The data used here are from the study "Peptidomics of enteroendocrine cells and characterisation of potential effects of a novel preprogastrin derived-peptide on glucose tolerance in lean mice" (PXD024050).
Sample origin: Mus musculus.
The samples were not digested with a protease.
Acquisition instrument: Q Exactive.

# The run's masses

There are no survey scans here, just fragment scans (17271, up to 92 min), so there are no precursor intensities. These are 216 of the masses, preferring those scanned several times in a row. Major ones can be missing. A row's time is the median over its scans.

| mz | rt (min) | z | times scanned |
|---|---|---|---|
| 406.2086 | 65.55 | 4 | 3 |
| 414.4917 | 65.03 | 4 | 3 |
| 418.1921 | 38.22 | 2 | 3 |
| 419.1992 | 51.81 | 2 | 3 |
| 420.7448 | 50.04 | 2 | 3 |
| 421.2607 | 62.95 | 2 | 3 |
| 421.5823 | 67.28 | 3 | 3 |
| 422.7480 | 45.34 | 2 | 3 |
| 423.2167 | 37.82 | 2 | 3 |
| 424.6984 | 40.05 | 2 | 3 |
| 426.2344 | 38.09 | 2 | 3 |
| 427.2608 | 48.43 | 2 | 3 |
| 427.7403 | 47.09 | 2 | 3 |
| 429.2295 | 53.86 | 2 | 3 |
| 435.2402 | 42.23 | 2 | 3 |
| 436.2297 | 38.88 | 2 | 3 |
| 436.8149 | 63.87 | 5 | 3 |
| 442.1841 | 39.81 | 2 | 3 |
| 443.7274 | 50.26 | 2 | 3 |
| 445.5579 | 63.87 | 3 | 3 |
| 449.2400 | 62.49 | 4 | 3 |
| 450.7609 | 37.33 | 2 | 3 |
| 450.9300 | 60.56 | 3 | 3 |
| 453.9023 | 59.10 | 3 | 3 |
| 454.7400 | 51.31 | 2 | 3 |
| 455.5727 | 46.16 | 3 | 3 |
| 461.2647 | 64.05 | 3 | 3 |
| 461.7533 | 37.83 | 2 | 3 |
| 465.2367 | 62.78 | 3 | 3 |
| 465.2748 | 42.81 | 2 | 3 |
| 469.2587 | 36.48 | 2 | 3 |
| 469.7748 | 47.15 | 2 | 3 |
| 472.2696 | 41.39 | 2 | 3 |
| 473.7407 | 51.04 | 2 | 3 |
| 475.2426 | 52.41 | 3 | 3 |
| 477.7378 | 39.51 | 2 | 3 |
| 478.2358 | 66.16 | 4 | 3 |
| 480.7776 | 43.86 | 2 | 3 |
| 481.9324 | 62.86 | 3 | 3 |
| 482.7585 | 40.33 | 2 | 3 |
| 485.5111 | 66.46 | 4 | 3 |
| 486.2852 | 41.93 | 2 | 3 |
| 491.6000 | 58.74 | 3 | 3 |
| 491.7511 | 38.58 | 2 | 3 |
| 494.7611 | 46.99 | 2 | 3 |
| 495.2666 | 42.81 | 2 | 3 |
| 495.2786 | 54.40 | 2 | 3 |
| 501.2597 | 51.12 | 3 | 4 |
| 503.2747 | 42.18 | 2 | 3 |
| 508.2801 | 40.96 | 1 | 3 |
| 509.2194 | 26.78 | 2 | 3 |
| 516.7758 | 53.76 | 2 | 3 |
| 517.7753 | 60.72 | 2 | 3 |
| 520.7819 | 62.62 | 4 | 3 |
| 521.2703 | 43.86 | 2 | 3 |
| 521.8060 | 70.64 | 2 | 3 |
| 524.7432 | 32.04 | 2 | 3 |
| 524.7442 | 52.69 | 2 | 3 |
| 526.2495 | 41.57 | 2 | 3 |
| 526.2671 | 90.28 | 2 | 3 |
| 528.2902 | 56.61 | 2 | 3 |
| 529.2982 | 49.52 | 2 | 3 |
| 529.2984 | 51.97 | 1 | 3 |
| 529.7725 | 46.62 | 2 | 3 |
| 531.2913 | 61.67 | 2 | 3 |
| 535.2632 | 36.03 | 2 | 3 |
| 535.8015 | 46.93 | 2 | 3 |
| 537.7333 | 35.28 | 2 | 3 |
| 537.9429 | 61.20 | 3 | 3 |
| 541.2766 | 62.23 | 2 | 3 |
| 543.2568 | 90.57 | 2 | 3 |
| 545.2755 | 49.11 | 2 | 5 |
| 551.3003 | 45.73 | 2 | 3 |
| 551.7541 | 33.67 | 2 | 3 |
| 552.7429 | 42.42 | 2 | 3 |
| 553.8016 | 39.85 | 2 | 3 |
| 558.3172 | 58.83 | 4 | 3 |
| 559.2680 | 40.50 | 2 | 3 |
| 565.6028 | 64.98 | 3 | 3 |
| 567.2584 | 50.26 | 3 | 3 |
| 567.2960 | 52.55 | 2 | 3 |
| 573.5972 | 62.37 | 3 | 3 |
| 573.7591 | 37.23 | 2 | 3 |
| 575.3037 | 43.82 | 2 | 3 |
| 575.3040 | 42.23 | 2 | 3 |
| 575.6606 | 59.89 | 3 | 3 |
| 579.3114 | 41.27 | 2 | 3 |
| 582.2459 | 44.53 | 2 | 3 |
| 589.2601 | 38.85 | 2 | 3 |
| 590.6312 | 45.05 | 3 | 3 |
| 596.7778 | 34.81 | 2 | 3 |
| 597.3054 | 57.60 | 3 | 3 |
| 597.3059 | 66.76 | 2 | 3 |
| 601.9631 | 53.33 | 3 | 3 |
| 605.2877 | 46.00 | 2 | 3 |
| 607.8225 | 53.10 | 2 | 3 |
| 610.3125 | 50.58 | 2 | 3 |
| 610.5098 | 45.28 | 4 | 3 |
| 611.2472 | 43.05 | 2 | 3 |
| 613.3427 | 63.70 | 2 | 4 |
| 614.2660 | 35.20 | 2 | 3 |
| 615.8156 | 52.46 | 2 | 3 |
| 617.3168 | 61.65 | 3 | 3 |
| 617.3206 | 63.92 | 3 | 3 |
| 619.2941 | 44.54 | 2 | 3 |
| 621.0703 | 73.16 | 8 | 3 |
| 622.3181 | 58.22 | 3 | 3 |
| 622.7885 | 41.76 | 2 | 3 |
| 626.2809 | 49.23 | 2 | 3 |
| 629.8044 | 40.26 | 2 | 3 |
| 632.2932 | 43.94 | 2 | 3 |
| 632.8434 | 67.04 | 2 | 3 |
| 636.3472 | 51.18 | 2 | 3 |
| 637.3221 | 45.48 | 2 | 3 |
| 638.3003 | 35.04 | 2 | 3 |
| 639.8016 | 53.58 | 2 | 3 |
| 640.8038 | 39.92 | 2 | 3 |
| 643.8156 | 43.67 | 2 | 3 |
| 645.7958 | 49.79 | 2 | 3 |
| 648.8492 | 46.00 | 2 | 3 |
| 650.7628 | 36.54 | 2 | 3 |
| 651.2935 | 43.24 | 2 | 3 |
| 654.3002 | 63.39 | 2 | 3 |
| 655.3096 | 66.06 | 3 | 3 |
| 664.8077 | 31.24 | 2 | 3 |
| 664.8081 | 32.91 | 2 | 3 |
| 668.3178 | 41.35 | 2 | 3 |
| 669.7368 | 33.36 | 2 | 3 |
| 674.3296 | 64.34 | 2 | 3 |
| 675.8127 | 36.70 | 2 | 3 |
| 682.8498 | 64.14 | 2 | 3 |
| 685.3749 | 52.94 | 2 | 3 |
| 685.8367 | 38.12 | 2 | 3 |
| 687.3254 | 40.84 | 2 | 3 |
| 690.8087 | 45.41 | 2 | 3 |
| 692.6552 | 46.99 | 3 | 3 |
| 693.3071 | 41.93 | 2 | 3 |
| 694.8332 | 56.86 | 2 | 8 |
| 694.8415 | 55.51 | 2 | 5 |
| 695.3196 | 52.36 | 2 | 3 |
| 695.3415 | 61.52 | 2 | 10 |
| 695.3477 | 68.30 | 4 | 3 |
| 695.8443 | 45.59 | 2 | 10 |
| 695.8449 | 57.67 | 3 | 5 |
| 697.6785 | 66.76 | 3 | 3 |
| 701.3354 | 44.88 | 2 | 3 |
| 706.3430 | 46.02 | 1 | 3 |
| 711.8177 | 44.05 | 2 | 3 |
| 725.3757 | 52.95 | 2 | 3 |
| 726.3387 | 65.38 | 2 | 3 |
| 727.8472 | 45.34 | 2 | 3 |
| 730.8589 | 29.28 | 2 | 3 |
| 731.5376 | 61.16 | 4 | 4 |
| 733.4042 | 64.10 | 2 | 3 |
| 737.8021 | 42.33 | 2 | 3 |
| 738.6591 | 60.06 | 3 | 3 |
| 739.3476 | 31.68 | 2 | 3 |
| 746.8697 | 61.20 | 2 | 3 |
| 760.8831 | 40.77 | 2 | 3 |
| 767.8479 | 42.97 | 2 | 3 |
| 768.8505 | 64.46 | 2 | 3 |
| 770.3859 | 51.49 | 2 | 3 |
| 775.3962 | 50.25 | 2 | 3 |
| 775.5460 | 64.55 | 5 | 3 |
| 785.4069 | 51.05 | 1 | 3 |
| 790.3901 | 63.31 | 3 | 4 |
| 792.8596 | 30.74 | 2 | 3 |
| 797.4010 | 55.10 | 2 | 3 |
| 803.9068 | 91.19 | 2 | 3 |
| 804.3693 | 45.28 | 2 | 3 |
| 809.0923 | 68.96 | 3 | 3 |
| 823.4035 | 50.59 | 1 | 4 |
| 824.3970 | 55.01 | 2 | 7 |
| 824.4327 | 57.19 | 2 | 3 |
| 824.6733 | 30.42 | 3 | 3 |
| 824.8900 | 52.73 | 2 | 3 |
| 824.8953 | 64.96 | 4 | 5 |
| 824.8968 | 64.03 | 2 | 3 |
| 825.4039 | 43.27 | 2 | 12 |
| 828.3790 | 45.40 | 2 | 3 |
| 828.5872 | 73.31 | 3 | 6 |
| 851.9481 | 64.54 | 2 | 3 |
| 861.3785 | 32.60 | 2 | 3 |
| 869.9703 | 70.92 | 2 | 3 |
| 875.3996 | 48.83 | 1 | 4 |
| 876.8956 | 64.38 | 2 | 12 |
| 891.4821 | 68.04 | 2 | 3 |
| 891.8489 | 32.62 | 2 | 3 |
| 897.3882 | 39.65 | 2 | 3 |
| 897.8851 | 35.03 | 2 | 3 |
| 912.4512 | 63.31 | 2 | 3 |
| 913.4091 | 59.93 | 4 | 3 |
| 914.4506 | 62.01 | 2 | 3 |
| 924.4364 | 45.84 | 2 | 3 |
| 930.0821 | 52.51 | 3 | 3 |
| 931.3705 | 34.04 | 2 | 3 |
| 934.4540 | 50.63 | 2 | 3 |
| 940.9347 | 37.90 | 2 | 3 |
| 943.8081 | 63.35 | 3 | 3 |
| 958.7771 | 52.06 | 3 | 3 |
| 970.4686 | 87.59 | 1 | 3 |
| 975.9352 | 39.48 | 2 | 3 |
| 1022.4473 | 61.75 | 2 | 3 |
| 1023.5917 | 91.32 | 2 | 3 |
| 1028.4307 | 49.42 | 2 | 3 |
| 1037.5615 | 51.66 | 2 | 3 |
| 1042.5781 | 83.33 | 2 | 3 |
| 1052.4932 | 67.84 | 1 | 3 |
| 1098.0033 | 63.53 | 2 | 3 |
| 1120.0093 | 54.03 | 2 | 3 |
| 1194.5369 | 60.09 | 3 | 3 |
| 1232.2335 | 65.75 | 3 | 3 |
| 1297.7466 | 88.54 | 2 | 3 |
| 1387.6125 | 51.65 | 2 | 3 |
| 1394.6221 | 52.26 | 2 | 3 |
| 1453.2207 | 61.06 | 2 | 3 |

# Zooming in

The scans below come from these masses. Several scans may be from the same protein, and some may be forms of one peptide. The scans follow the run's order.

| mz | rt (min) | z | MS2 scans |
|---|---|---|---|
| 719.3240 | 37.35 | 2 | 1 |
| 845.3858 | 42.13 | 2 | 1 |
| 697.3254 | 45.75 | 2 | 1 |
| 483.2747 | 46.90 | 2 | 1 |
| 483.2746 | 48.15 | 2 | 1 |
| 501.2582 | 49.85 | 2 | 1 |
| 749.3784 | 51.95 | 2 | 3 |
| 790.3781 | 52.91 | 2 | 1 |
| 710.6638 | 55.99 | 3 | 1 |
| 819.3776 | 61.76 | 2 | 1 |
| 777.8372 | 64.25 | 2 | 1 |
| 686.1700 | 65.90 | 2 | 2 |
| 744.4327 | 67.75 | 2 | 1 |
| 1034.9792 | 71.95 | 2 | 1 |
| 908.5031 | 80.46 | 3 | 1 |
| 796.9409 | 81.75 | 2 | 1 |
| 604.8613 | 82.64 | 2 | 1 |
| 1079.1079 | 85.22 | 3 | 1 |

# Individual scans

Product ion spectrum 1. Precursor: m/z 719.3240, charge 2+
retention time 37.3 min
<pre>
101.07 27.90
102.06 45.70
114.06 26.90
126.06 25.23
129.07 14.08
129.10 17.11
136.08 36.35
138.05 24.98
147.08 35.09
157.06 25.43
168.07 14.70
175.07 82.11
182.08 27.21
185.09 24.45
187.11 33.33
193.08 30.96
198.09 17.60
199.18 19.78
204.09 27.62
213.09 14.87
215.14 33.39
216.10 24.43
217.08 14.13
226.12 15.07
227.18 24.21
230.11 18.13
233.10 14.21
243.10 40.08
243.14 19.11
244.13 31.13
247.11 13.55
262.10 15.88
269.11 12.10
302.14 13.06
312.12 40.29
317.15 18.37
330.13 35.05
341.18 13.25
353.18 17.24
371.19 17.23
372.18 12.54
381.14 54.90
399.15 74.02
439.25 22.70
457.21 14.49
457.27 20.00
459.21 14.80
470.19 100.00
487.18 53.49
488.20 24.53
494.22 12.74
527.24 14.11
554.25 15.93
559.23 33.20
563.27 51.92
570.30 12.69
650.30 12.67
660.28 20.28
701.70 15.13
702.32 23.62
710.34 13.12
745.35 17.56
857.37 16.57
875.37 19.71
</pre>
Candidate: (ac)-AESSAATQSPSVSSS
Conf.: 99%
Protein: Reticulon-3 (Rtn3, Q9ES97)
Explained peaks: y2+ at 193.08, y6+ at 563.27, y7+ at 650.30, b1+ at 114.06, b2+ at 243.10, b3+ at 330.13, b5+ at 488.20, b6+ at 559.23, b7+ at 660.28, b9+ at 875.37, y2-H2O+ at 175.07, y3-H2O+ at 262.10, b3-H2O+ at 312.12, b4-H2O+ at 399.15, b5-H2O+ at 470.19, b9-H2O+ at 857.37, a3+ at 302.14, int AAT-H2O at 226.12, int SAA at 230.11, int AAT at 244.13, int TQS at 317.15, int SPSV at 371.19, imm. Q at 101.07, imm. E at 102.06

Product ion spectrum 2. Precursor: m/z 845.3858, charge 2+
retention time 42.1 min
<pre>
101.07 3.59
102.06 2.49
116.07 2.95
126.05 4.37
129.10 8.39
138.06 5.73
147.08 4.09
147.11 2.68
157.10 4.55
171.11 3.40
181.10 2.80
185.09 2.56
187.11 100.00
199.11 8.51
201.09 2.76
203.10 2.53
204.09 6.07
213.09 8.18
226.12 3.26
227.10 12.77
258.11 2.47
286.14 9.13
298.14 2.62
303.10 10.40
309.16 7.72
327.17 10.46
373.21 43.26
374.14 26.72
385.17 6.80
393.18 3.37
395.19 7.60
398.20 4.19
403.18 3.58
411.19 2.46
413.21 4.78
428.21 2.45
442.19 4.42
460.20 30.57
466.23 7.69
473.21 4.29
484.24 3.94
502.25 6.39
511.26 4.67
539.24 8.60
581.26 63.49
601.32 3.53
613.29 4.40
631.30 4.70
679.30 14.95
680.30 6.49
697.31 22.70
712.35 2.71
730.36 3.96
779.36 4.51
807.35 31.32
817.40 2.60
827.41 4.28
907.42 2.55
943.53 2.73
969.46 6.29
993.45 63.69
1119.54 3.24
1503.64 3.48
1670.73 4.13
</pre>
Candidate: ASPDPTQPPAEADPEPA
Conf.: 60%
Other possibilities: anything else 40%
Protein: Alpha-adducin (Add1, Q9QYC0), if the peptide is right
Explained peaks: y2+ at 187.11, y4+ at 413.21, y10+ at 993.45, b7+ at 697.31, y3-H2O+ at 298.14, y4-H2O+ at 395.19, y6-H2O+ at 581.26, b7-H2O+ at 679.30, b7-NH3+ at 680.30, int SP-CO at 157.10, int PT-CO at 171.11, int PT-H2O at 181.10, int SP at 185.09, int PT at 199.11, int AE at 201.09, int PD at 213.09, int QP at 226.12, int PE at 227.10, int PTQ-H2O at 309.16, int PTQ at 327.17, int PDPT at 411.19, int DPTQ at 442.19, int PPAEA at 466.23, int PDPTQ at 539.24, imm. Q at 101.07, imm. E at 102.06

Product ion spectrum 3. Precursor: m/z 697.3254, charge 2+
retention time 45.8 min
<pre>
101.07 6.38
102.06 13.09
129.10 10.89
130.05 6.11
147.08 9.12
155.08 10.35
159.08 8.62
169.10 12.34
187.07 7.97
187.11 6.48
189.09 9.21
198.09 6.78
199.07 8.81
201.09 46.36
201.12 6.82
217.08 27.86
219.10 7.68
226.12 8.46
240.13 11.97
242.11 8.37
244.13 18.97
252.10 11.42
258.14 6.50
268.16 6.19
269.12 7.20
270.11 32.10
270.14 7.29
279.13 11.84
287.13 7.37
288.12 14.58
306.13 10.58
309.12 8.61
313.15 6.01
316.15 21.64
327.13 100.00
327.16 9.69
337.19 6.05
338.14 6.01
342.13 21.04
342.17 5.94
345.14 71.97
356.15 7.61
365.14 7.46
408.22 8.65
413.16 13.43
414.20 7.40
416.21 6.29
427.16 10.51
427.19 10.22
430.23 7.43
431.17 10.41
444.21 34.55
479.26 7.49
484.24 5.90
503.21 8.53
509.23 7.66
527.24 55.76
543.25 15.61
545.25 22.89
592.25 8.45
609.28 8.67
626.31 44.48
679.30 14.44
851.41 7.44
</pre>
Candidate: (ac)-ASSGVTVSAAGSASEA
Conf.: 99%
Protein: Mitochondrial import receptor subunit TOM6 homolog (Tomm6, Q9CQN3)
Explained peaks: y2+ at 219.10, y3+ at 306.13, y7+ at 592.25, b2+ at 201.09, b3+ at 288.12, b4+ at 345.14, b5+ at 444.21, b6+ at 545.25, y6-H2O+ at 503.21, b3-H2O+ at 270.11, b4-H2O+ at 327.13, b6-H2O+ at 527.24, b7-H2O+ at 626.31, a5+ at 416.21, int SA at 159.08, int VS-H2O at 169.10, int VS at 187.11, int SE-CO at 189.09, int SE-H2O at 199.07, int VT at 201.12, int SE at 217.08, int SGV-H2O at 226.12, int GVT-H2O at 240.13, int SGV at 244.13, int GVT at 258.14, int SAAG at 287.13

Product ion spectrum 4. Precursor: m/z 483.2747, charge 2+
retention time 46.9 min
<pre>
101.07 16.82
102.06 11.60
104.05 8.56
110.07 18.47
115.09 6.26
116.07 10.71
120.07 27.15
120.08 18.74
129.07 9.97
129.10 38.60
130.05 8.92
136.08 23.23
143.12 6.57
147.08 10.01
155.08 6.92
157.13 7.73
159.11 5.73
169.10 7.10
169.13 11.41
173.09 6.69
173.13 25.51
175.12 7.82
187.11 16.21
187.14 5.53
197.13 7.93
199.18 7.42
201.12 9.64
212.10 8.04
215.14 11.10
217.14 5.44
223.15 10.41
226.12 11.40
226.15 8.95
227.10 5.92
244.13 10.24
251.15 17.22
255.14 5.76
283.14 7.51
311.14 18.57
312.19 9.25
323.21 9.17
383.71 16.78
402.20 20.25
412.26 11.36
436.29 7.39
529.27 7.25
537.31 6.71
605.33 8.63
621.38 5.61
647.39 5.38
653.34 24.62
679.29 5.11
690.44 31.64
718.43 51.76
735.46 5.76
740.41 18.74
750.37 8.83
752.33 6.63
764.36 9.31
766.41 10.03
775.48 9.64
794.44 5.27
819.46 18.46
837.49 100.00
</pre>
Candidate: GAPPKIPGGAT
Conf.: 95%
Protein: Peptidyl-prolyl cis-trans isomerase FKBP2 (Fkbp2, P45878)
Explained peaks: y1+ at 120.07, y5+ at 402.20, y9+ at 837.49, b2+ at 129.07, b3+ at 226.12, b8+ at 718.43, y1-H2O+ at 102.06, y2-H2O+ at 173.09, a2+ at 101.07, int PGG at 212.10, int PGGA at 283.14, int PPK at 323.21, int PPKI at 436.29

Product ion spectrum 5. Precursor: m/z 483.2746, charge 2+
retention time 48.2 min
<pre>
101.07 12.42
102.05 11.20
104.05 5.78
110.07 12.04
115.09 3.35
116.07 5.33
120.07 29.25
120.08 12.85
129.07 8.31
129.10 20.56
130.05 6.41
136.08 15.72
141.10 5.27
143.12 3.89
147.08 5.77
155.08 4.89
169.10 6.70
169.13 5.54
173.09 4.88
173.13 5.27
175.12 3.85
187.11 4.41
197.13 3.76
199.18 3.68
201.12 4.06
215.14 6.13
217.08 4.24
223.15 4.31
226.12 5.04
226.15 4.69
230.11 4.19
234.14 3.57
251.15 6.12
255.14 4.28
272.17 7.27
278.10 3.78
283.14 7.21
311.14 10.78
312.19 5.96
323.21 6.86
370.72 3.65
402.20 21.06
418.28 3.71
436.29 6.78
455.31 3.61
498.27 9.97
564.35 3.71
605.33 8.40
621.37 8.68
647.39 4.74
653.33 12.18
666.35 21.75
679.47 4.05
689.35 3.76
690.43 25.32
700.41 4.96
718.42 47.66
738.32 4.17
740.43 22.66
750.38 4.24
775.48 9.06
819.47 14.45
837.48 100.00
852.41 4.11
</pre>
The same precursor as scan 4. Recurring here: that scan's b2+, b3+, b8+, y1+, y5+ and y9+.
Candidate: GAPPKIPGGAT
Conf.: 98%
Protein: Peptidyl-prolyl cis-trans isomerase FKBP2 (Fkbp2, P45878)
Explained peaks: y1+ at 120.07, y5+ at 402.20, y8+ at 740.43, y8++ at 370.72, y9+ at 837.48, b2+ at 129.07, b3+ at 226.12, b6+ at 564.35, b8+ at 718.42, y1-H2O+ at 102.05, y2-H2O+ at 173.09, y3-H2O+ at 230.11, y9-H2O+ at 819.47, b8-H2O+ at 700.41, int AP-CO at 141.10, int PG at 155.08, int AP at 169.10, int PK at 226.15, int PGGA at 283.14, int PPK at 323.21, int PPKI at 436.29

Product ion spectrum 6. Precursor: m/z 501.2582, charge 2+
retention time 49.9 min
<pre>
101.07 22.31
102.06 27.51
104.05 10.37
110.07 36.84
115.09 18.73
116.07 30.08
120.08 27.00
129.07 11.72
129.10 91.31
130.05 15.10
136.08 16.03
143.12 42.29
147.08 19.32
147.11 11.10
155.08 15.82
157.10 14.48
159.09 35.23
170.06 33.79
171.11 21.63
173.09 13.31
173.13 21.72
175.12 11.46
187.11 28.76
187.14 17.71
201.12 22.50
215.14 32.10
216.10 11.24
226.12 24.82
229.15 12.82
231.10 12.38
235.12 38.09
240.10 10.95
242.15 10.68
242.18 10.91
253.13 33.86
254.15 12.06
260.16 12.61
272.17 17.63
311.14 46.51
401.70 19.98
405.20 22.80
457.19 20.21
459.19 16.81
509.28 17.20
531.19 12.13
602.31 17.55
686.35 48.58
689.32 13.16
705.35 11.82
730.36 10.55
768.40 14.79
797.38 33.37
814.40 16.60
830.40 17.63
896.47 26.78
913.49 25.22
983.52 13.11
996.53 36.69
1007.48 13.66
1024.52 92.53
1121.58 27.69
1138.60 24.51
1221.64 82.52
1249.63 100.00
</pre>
Candidate: unidentified

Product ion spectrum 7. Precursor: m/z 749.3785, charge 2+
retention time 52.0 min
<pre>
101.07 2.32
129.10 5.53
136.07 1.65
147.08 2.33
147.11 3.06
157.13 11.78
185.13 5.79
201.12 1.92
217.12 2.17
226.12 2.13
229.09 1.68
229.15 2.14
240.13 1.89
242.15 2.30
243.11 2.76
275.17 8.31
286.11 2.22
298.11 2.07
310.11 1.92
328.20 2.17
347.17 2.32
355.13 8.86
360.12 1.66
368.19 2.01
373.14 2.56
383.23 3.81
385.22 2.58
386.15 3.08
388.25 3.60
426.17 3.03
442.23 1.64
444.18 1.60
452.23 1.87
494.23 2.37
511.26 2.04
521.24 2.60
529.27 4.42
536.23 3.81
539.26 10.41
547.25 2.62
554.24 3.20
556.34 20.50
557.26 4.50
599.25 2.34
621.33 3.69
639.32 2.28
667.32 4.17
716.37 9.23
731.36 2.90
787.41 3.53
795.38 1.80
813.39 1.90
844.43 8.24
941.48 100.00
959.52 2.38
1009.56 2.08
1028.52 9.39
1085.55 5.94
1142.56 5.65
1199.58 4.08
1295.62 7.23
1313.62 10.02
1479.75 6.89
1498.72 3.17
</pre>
Candidate: ALGGGGGSPGAC(cam)PALGAK
Conf.: 99%
Protein: Reticulon-3 (Rtn3, Q9ES97)
Explained peaks: y1+ at 147.11, y3+ at 275.17, y4+ at 388.25, y6+ at 556.34, y7+ at 716.37, y8+ at 787.41, y9+ at 844.43, y10+ at 941.48, y11+ at 1028.52, y12+ at 1085.55, y13+ at 1142.56, y14+ at 1199.58, y16+ at 1313.62, b2+ at 185.13, b3+ at 242.15, b8+ at 557.26, y1-H2O+ at 129.10, y2-NH3+ at 201.12, y16-H2O+ at 1295.62, b8-H2O+ at 539.26, a2+ at 157.13, a8+ at 529.27, int PGA at 226.12, int GGGG at 229.09, int PGAC(cam) at 386.15, int PGAC(cam)PA at 554.24

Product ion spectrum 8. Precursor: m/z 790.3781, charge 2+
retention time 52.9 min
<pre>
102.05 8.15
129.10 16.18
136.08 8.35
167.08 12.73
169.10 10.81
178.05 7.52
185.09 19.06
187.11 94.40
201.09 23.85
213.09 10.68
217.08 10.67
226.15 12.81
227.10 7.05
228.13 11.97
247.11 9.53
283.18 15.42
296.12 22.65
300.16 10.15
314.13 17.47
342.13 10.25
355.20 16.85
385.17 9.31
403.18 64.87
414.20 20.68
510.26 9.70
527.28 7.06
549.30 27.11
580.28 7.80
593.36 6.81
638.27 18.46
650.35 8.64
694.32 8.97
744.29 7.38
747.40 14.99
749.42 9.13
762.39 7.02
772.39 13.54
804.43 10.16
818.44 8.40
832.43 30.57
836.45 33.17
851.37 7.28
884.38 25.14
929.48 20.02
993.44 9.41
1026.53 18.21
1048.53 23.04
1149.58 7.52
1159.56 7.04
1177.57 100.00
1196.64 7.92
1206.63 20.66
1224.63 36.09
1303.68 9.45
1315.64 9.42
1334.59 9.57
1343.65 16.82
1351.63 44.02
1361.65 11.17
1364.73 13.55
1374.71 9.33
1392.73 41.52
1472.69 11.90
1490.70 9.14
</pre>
Candidate: KPTPPDLSPDEPSEA
Conf.: 99%
Protein: Alpha-adducin (Add1, Q9QYC0)
Explained peaks: y4+ at 403.18, b2+ at 226.15, b7+ at 749.42, b8+ at 836.45, b10+ at 1048.53, b11+ at 1177.57, b13+ at 1361.65, b14+ at 1490.70, y2-H2O+ at 201.09, y4-H2O+ at 385.17, b8-H2O+ at 818.44, b11-H2O+ at 1159.56, b11-H2O++ at 580.28, b13-H2O+ at 1343.65, b14-H2O+ at 1472.69, a11+ at 1149.58, int EPS-H2O at 296.12, int EPS at 314.13, int PDE at 342.13, imm. E at 102.05

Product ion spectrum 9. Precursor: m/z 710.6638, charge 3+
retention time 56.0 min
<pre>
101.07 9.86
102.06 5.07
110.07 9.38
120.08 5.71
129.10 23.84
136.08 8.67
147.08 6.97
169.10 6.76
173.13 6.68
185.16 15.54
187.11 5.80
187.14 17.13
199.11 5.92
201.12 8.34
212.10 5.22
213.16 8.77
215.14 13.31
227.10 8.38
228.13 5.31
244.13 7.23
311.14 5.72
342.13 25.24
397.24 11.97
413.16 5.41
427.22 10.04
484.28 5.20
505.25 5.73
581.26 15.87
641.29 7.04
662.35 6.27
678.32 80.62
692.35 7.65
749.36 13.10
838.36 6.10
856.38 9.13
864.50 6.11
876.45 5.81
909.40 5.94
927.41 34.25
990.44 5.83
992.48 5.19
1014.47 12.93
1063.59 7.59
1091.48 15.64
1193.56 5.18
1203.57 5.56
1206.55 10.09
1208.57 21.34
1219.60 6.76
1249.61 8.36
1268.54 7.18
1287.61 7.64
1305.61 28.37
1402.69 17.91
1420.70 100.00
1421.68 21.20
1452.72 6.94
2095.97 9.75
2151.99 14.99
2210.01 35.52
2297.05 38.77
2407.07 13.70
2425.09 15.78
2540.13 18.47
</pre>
Candidate: HSLSSESQAPEDIAPPGSSPH
Conf.: 90%
Protein: Epidermal growth factor receptor kinase substrate 8-like protein 2 (Eps8l2, Q99K30)
Explained peaks: y6+ at 581.26, y7+ at 678.32, y8+ at 749.36, y12+ at 1203.57, b6+ at 641.29, b8+ at 856.38, b9+ at 927.41, b12+ at 1268.54, b8-H2O+ at 838.36, b9-H2O+ at 909.40, int PED at 342.13, int APED at 413.16, imm. Q at 101.07, imm. E at 102.06, imm. H at 110.07

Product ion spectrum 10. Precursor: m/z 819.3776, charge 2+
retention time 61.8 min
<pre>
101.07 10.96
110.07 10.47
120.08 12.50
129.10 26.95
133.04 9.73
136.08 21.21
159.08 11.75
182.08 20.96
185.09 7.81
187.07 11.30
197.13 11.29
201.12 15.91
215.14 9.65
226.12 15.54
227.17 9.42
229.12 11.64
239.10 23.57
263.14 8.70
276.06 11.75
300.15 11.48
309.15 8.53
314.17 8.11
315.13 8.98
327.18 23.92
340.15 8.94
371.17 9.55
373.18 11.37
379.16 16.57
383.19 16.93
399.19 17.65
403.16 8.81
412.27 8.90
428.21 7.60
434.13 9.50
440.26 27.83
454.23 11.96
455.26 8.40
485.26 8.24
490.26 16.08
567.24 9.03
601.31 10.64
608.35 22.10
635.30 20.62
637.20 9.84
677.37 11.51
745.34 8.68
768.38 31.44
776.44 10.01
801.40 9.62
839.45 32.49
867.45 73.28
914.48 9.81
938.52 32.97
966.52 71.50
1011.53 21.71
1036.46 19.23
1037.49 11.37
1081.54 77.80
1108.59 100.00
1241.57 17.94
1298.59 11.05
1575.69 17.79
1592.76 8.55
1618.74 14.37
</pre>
Candidate: (ac)-AGRLPAC(cam)VVDC(cam)GTGY
Conf.: 99%
Protein: Actin-related protein 3 (Actr3, Q99JY9)
Explained peaks: y1+ at 182.08, y2+ at 239.10, y3+ at 340.15, b3+ at 327.18, b4+ at 440.26, b6+ at 608.35, b7+ at 768.38, b8+ at 867.45, b9+ at 966.52, b10+ at 1081.54, b11+ at 1241.57, b12+ at 1298.59, y4-H2O+ at 379.16, a4+ at 412.27, a8+ at 839.45, a9+ at 938.52, int VVD at 314.17, int DC(cam)GT at 434.13, imm. C(cam) at 133.04, imm. Y at 136.08

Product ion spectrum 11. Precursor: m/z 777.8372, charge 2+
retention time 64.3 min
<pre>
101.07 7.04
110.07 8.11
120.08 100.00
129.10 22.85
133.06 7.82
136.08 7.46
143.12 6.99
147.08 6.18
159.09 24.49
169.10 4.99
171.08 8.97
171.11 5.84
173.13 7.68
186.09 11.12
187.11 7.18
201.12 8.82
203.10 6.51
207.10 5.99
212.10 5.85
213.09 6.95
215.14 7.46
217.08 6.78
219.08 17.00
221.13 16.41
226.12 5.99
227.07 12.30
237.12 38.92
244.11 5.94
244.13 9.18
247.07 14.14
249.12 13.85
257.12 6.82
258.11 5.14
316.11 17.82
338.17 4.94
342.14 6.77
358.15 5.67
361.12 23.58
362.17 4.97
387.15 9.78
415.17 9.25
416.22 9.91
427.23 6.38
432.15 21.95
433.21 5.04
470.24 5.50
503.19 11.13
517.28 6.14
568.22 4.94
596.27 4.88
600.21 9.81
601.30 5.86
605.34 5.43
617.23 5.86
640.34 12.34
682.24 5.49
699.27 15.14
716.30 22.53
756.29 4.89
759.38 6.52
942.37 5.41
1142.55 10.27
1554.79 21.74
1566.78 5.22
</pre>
Candidate: DMNAANVGWNGSTFA
Conf.: 99%
Protein: Macrophage migration inhibitory factor (Mif, P34884)
Explained peaks: y2+ at 237.12, y3+ at 338.17, y6+ at 596.27, b2+ at 247.07, b3+ at 361.12, b4+ at 432.15, b5+ at 503.19, b6+ at 617.23, b7+ at 716.30, b6-NH3+ at 600.21, b7-NH3+ at 699.27, b8-NH3+ at 756.29, b9-NH3+ at 942.37, a2+ at 219.08, int NA at 186.09, int TF-CO at 221.13, int GW at 244.11, int TF at 249.12, int NAA at 257.12, int GWN at 358.15, int GWNG at 415.17, imm. F at 120.08, imm. W at 159.09

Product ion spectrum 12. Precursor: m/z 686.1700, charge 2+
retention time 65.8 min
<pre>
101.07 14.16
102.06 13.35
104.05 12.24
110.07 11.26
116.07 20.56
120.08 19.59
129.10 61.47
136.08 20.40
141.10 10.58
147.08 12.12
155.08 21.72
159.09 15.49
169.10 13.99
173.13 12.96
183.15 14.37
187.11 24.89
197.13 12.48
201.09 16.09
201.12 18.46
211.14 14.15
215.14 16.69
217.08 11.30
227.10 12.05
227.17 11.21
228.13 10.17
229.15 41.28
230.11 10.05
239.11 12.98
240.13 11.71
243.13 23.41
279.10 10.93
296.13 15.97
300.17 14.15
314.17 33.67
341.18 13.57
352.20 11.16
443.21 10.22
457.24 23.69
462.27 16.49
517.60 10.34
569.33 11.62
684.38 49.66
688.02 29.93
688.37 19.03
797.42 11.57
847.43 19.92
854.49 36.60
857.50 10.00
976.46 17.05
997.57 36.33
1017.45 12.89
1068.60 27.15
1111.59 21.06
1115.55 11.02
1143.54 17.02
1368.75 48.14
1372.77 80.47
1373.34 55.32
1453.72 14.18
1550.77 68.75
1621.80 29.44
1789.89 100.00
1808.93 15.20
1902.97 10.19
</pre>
Candidate: no peptide assigned

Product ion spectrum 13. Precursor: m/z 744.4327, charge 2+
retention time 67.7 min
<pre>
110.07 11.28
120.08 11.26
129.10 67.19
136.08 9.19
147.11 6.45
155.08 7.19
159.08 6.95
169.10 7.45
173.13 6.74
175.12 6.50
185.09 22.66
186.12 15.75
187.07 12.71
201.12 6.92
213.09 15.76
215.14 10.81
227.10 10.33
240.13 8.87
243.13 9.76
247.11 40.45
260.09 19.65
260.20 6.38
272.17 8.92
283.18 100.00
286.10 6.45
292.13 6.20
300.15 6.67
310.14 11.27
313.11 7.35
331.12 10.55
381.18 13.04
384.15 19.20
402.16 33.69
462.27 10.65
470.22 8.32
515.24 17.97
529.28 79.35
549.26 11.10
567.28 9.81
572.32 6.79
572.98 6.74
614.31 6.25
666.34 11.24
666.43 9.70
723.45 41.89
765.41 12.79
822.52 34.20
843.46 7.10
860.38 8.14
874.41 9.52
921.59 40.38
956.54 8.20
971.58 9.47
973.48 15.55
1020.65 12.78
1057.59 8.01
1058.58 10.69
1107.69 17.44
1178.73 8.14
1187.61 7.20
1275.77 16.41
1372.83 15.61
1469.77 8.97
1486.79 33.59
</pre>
Candidate: DPPASVVVGPVVVPR
Conf.: 99%
Protein: Alpha-2-HS-glycoprotein (Ahsg, P29699)
Explained peaks: y1+ at 175.12, y2+ at 272.17, y6+ at 666.43, y7+ at 723.45, y8+ at 822.52, y9+ at 921.59, y10+ at 1020.65, y11+ at 1107.69, y12+ at 1178.73, y13+ at 1275.77, y14+ at 1372.83, b2+ at 213.09, b3+ at 310.14, b4+ at 381.18, b6+ at 567.28, b7+ at 666.34, b8+ at 765.41, b3-H2O+ at 292.13, b6-H2O+ at 549.26, a2+ at 185.09
Likely also present: SGDAAIVDMVPGKPM (2+), giving y2+ at 247.11, b3+ at 260.09, b4+ at 331.12, b5+ at 402.16, b6+ at 515.24, y5+ at 529.28, b7+ at 614.31, b9+ at 860.38, y8+ at 874.41, y9+ at 973.48

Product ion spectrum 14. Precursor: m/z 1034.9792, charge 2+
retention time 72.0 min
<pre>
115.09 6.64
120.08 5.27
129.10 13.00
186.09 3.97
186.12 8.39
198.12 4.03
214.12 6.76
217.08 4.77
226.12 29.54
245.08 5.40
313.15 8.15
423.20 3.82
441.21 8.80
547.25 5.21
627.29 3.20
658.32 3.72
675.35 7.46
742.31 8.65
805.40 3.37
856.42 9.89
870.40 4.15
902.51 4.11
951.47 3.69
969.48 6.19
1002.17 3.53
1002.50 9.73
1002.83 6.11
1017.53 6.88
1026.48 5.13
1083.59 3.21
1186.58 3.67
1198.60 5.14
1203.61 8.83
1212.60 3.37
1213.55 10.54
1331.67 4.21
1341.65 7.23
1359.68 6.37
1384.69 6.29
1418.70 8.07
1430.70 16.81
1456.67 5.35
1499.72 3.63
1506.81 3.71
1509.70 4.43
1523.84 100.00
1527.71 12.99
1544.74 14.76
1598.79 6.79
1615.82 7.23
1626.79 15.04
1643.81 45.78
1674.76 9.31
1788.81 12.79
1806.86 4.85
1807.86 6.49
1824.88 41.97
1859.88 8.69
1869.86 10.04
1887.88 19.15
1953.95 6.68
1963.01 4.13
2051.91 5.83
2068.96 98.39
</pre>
Candidate: DEPQSQWDKVKDFANVY
Conf.: 98%
Protein: Apolipoprotein A-I (Apoa1, Q00623)
Explained peaks: y7+ at 856.42, y9+ at 1083.59, y10+ at 1198.60, y11+ at 1384.69, y15+ at 1824.88, y16+ at 1953.95, b2+ at 245.08, b10+ at 1213.55, b11+ at 1341.65, b12+ at 1456.67, b14+ at 1674.76, b15+ at 1788.81, b16+ at 1887.88, y15-H2O+ at 1806.86, y15-NH3+ at 1807.86, b16-H2O+ at 1869.86, a2+ at 217.08, a16+ at 1859.88, precursor-NH3++ at 1026.48, precursor+ at 2068.96, int PQS at 313.15, int PQSQ at 441.21, int PQSQW at 627.29, int PQSQWD at 742.31, imm. F at 120.08

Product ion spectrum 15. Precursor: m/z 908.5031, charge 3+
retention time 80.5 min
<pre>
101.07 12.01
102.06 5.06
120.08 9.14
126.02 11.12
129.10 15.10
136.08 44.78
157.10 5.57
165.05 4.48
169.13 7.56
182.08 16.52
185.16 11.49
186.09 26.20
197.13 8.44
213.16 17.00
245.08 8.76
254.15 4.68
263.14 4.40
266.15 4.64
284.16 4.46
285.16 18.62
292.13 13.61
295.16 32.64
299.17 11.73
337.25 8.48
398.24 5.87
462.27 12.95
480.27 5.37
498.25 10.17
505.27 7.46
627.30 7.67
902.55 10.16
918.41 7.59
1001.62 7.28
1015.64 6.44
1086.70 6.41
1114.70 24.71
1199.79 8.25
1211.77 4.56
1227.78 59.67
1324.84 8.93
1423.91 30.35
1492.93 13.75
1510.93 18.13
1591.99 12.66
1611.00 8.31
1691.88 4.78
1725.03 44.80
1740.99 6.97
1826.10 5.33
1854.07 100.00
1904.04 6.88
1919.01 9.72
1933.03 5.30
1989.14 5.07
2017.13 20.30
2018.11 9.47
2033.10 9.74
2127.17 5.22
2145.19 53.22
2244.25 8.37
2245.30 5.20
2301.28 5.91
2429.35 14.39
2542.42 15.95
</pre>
Candidate: VLLKEYRVILPVSVDEYQVGQLY
Conf.: 99%
Protein: Phosphatidylinositol transfer protein alpha isoform (Pitpna, P53810)
Explained peaks: y1+ at 182.08, y2+ at 295.16, b2+ at 213.16, b8+ at 1001.62, b9+ at 1114.70, b10+ at 1227.78, b11+ at 1324.84, b12+ at 1423.91, b13+ at 1510.93, b15+ at 1725.03, b16+ at 1854.07, b17+ at 2017.13, b18+ at 2145.19, b19+ at 2244.25, b20+ at 2301.28, b21+ at 2429.35, b22+ at 2542.42, b13-H2O+ at 1492.93, b14-H2O+ at 1591.99, b18-H2O+ at 2127.17, a2+ at 185.16, a9+ at 1086.70, a10+ at 1199.79, a17+ at 1989.14, int VG-CO at 129.10, int VG at 157.10, int PV-CO at 169.13, int GQ at 186.09, int PV at 197.13, int DE at 245.08, int PVS-H2O at 266.15, int PVS at 284.16, int QVG at 285.16, int YQ at 292.13, int GQL at 299.17, int VGQL at 398.24, int PVSVD at 498.25, int PVSVDE at 627.30, imm. E at 102.06, imm. Y at 136.08

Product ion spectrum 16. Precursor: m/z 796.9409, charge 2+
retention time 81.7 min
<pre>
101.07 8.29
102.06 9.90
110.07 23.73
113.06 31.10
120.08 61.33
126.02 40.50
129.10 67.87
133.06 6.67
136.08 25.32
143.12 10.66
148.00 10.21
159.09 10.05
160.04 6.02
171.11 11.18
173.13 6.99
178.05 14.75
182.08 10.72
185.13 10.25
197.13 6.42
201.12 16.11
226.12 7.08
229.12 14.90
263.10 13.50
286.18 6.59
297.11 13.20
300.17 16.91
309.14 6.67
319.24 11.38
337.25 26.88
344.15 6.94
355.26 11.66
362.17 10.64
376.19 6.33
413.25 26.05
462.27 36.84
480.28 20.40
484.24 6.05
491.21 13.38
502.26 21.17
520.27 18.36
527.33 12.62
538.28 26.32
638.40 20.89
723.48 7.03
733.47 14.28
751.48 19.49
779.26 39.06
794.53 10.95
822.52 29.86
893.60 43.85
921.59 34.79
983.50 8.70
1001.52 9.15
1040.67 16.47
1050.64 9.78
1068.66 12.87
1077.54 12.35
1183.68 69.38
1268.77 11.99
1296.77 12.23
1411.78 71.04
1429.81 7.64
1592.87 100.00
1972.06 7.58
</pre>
Candidate: (ac)-TRLPKLAVFDLDY
Conf.: 99%
Protein: Magnesium-dependent phosphatase 1 (Mdp1, Q9D967)
Explained peaks: y1+ at 182.08, y2+ at 297.11, b2+ at 300.17, b3+ at 413.25, b5+ at 638.40, b6+ at 751.48, b7+ at 822.52, b8+ at 921.59, b9+ at 1068.66, b10+ at 1183.68, b11+ at 1296.77, b12+ at 1411.78, b6-H2O+ at 733.47, b9-H2O+ at 1050.64, a8+ at 893.60, a9+ at 1040.67, a11+ at 1268.77, precursor+ at 1592.87, int DLD at 344.15, int VFD at 362.17, int FDL at 376.19, int FDLD at 491.21, imm. F at 120.08, imm. Y at 136.08

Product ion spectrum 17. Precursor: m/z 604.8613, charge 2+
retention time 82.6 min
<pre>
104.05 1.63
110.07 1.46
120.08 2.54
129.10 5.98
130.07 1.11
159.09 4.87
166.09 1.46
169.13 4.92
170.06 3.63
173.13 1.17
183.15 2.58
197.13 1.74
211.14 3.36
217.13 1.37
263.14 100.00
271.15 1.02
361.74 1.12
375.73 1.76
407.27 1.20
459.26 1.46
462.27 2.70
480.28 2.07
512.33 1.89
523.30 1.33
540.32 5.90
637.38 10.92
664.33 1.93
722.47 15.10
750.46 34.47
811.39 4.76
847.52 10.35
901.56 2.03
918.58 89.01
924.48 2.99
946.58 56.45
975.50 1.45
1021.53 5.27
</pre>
Candidate: NRVGLPLPVPF
Conf.: 99%
Protein: Epidermal growth factor receptor kinase substrate 8-like protein 2 (Eps8l2, Q99K30)
Explained peaks: y1+ at 166.09, y2+ at 263.14, y4+ at 459.26, b2+ at 271.15, b5+ at 540.32, b6+ at 637.38, b7+ at 750.46, b7++ at 375.73, b9+ at 946.58, b5-NH3+ at 523.30, a5+ at 512.33, a7+ at 722.47, a9+ at 918.58, int PV-CO at 169.13, int LP-CO at 183.15, int PV at 197.13, int LP at 211.14, int PLPV at 407.27, imm. F at 120.08

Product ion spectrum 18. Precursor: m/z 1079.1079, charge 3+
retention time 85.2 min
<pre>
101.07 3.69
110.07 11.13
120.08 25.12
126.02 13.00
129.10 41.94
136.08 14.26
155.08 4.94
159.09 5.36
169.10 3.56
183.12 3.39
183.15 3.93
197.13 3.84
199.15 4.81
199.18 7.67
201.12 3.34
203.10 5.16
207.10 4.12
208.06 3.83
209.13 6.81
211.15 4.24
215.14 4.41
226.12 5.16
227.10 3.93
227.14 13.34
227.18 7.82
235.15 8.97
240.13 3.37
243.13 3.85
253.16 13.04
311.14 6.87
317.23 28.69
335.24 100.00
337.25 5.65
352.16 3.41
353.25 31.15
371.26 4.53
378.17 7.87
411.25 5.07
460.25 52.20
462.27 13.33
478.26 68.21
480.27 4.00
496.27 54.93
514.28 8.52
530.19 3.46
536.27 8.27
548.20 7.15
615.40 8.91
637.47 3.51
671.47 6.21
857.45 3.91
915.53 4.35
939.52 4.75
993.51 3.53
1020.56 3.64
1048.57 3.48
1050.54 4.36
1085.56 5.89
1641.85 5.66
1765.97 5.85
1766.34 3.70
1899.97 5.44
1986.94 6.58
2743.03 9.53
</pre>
Candidate: no peptide assigned

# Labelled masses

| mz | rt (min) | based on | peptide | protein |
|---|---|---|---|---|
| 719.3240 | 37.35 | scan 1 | (ac)-AESSAATQSPSVSSS | Rtn3 |
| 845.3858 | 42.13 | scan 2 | ASPDPTQPPAEADPEPA (uncertain) | Add1, if the peptide is right |
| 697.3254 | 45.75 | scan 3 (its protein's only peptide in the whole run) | (ac)-ASSGVTVSAAGSASEA | Tomm6 (rests on one peptide) |
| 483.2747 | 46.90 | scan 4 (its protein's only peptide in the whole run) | GAPPKIPGGAT | Fkbp2 (rests on one peptide) |
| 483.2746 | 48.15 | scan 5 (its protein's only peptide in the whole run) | GAPPKIPGGAT | Fkbp2 (rests on one peptide) |
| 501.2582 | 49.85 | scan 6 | unassigned | - |
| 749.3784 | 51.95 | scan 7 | ALGGGGGSPGAC(cam)PALGAK | Rtn3 |
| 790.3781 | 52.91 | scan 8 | KPTPPDLSPDEPSEA | Add1 |
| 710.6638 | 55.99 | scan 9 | HSLSSESQAPEDIAPPGSSPH | Eps8l2 |
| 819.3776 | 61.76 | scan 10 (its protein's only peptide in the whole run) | (ac)-AGRLPAC(cam)VVDC(cam)GTGY | Actr3 (rests on one peptide) |
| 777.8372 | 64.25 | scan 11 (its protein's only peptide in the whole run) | DMNAANVGWNGSTFA | Mif (rests on one peptide) |
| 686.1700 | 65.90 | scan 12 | unassigned | - |
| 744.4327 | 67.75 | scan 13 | DPPASVVVGPVVVPR | Ahsg |
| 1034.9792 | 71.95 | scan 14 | DEPQSQWDKVKDFANVY | Apoa1 |
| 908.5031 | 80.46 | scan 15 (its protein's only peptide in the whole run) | VLLKEYRVILPVSVDEYQVGQLY | Pitpna (rests on one peptide) |
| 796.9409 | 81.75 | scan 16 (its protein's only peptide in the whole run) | (ac)-TRLPKLAVFDLDY | Mdp1 (rests on one peptide) |
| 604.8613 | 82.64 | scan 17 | NRVGLPLPVPF | Eps8l2 |
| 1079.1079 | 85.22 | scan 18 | unassigned | - |

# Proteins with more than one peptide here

- Scans 1 and 7: 2 peptides of Reticulon-3 (Rtn3, Q9ES97). These scans cover residues 2-16 and 24-41 of its 964 residues.
- Scans 9 and 17: 2 peptides of Epidermal growth factor receptor kinase substrate 8-like protein 2 (Eps8l2, Q99K30). These scans cover residues 222-232 and 465-485 of its 729 residues.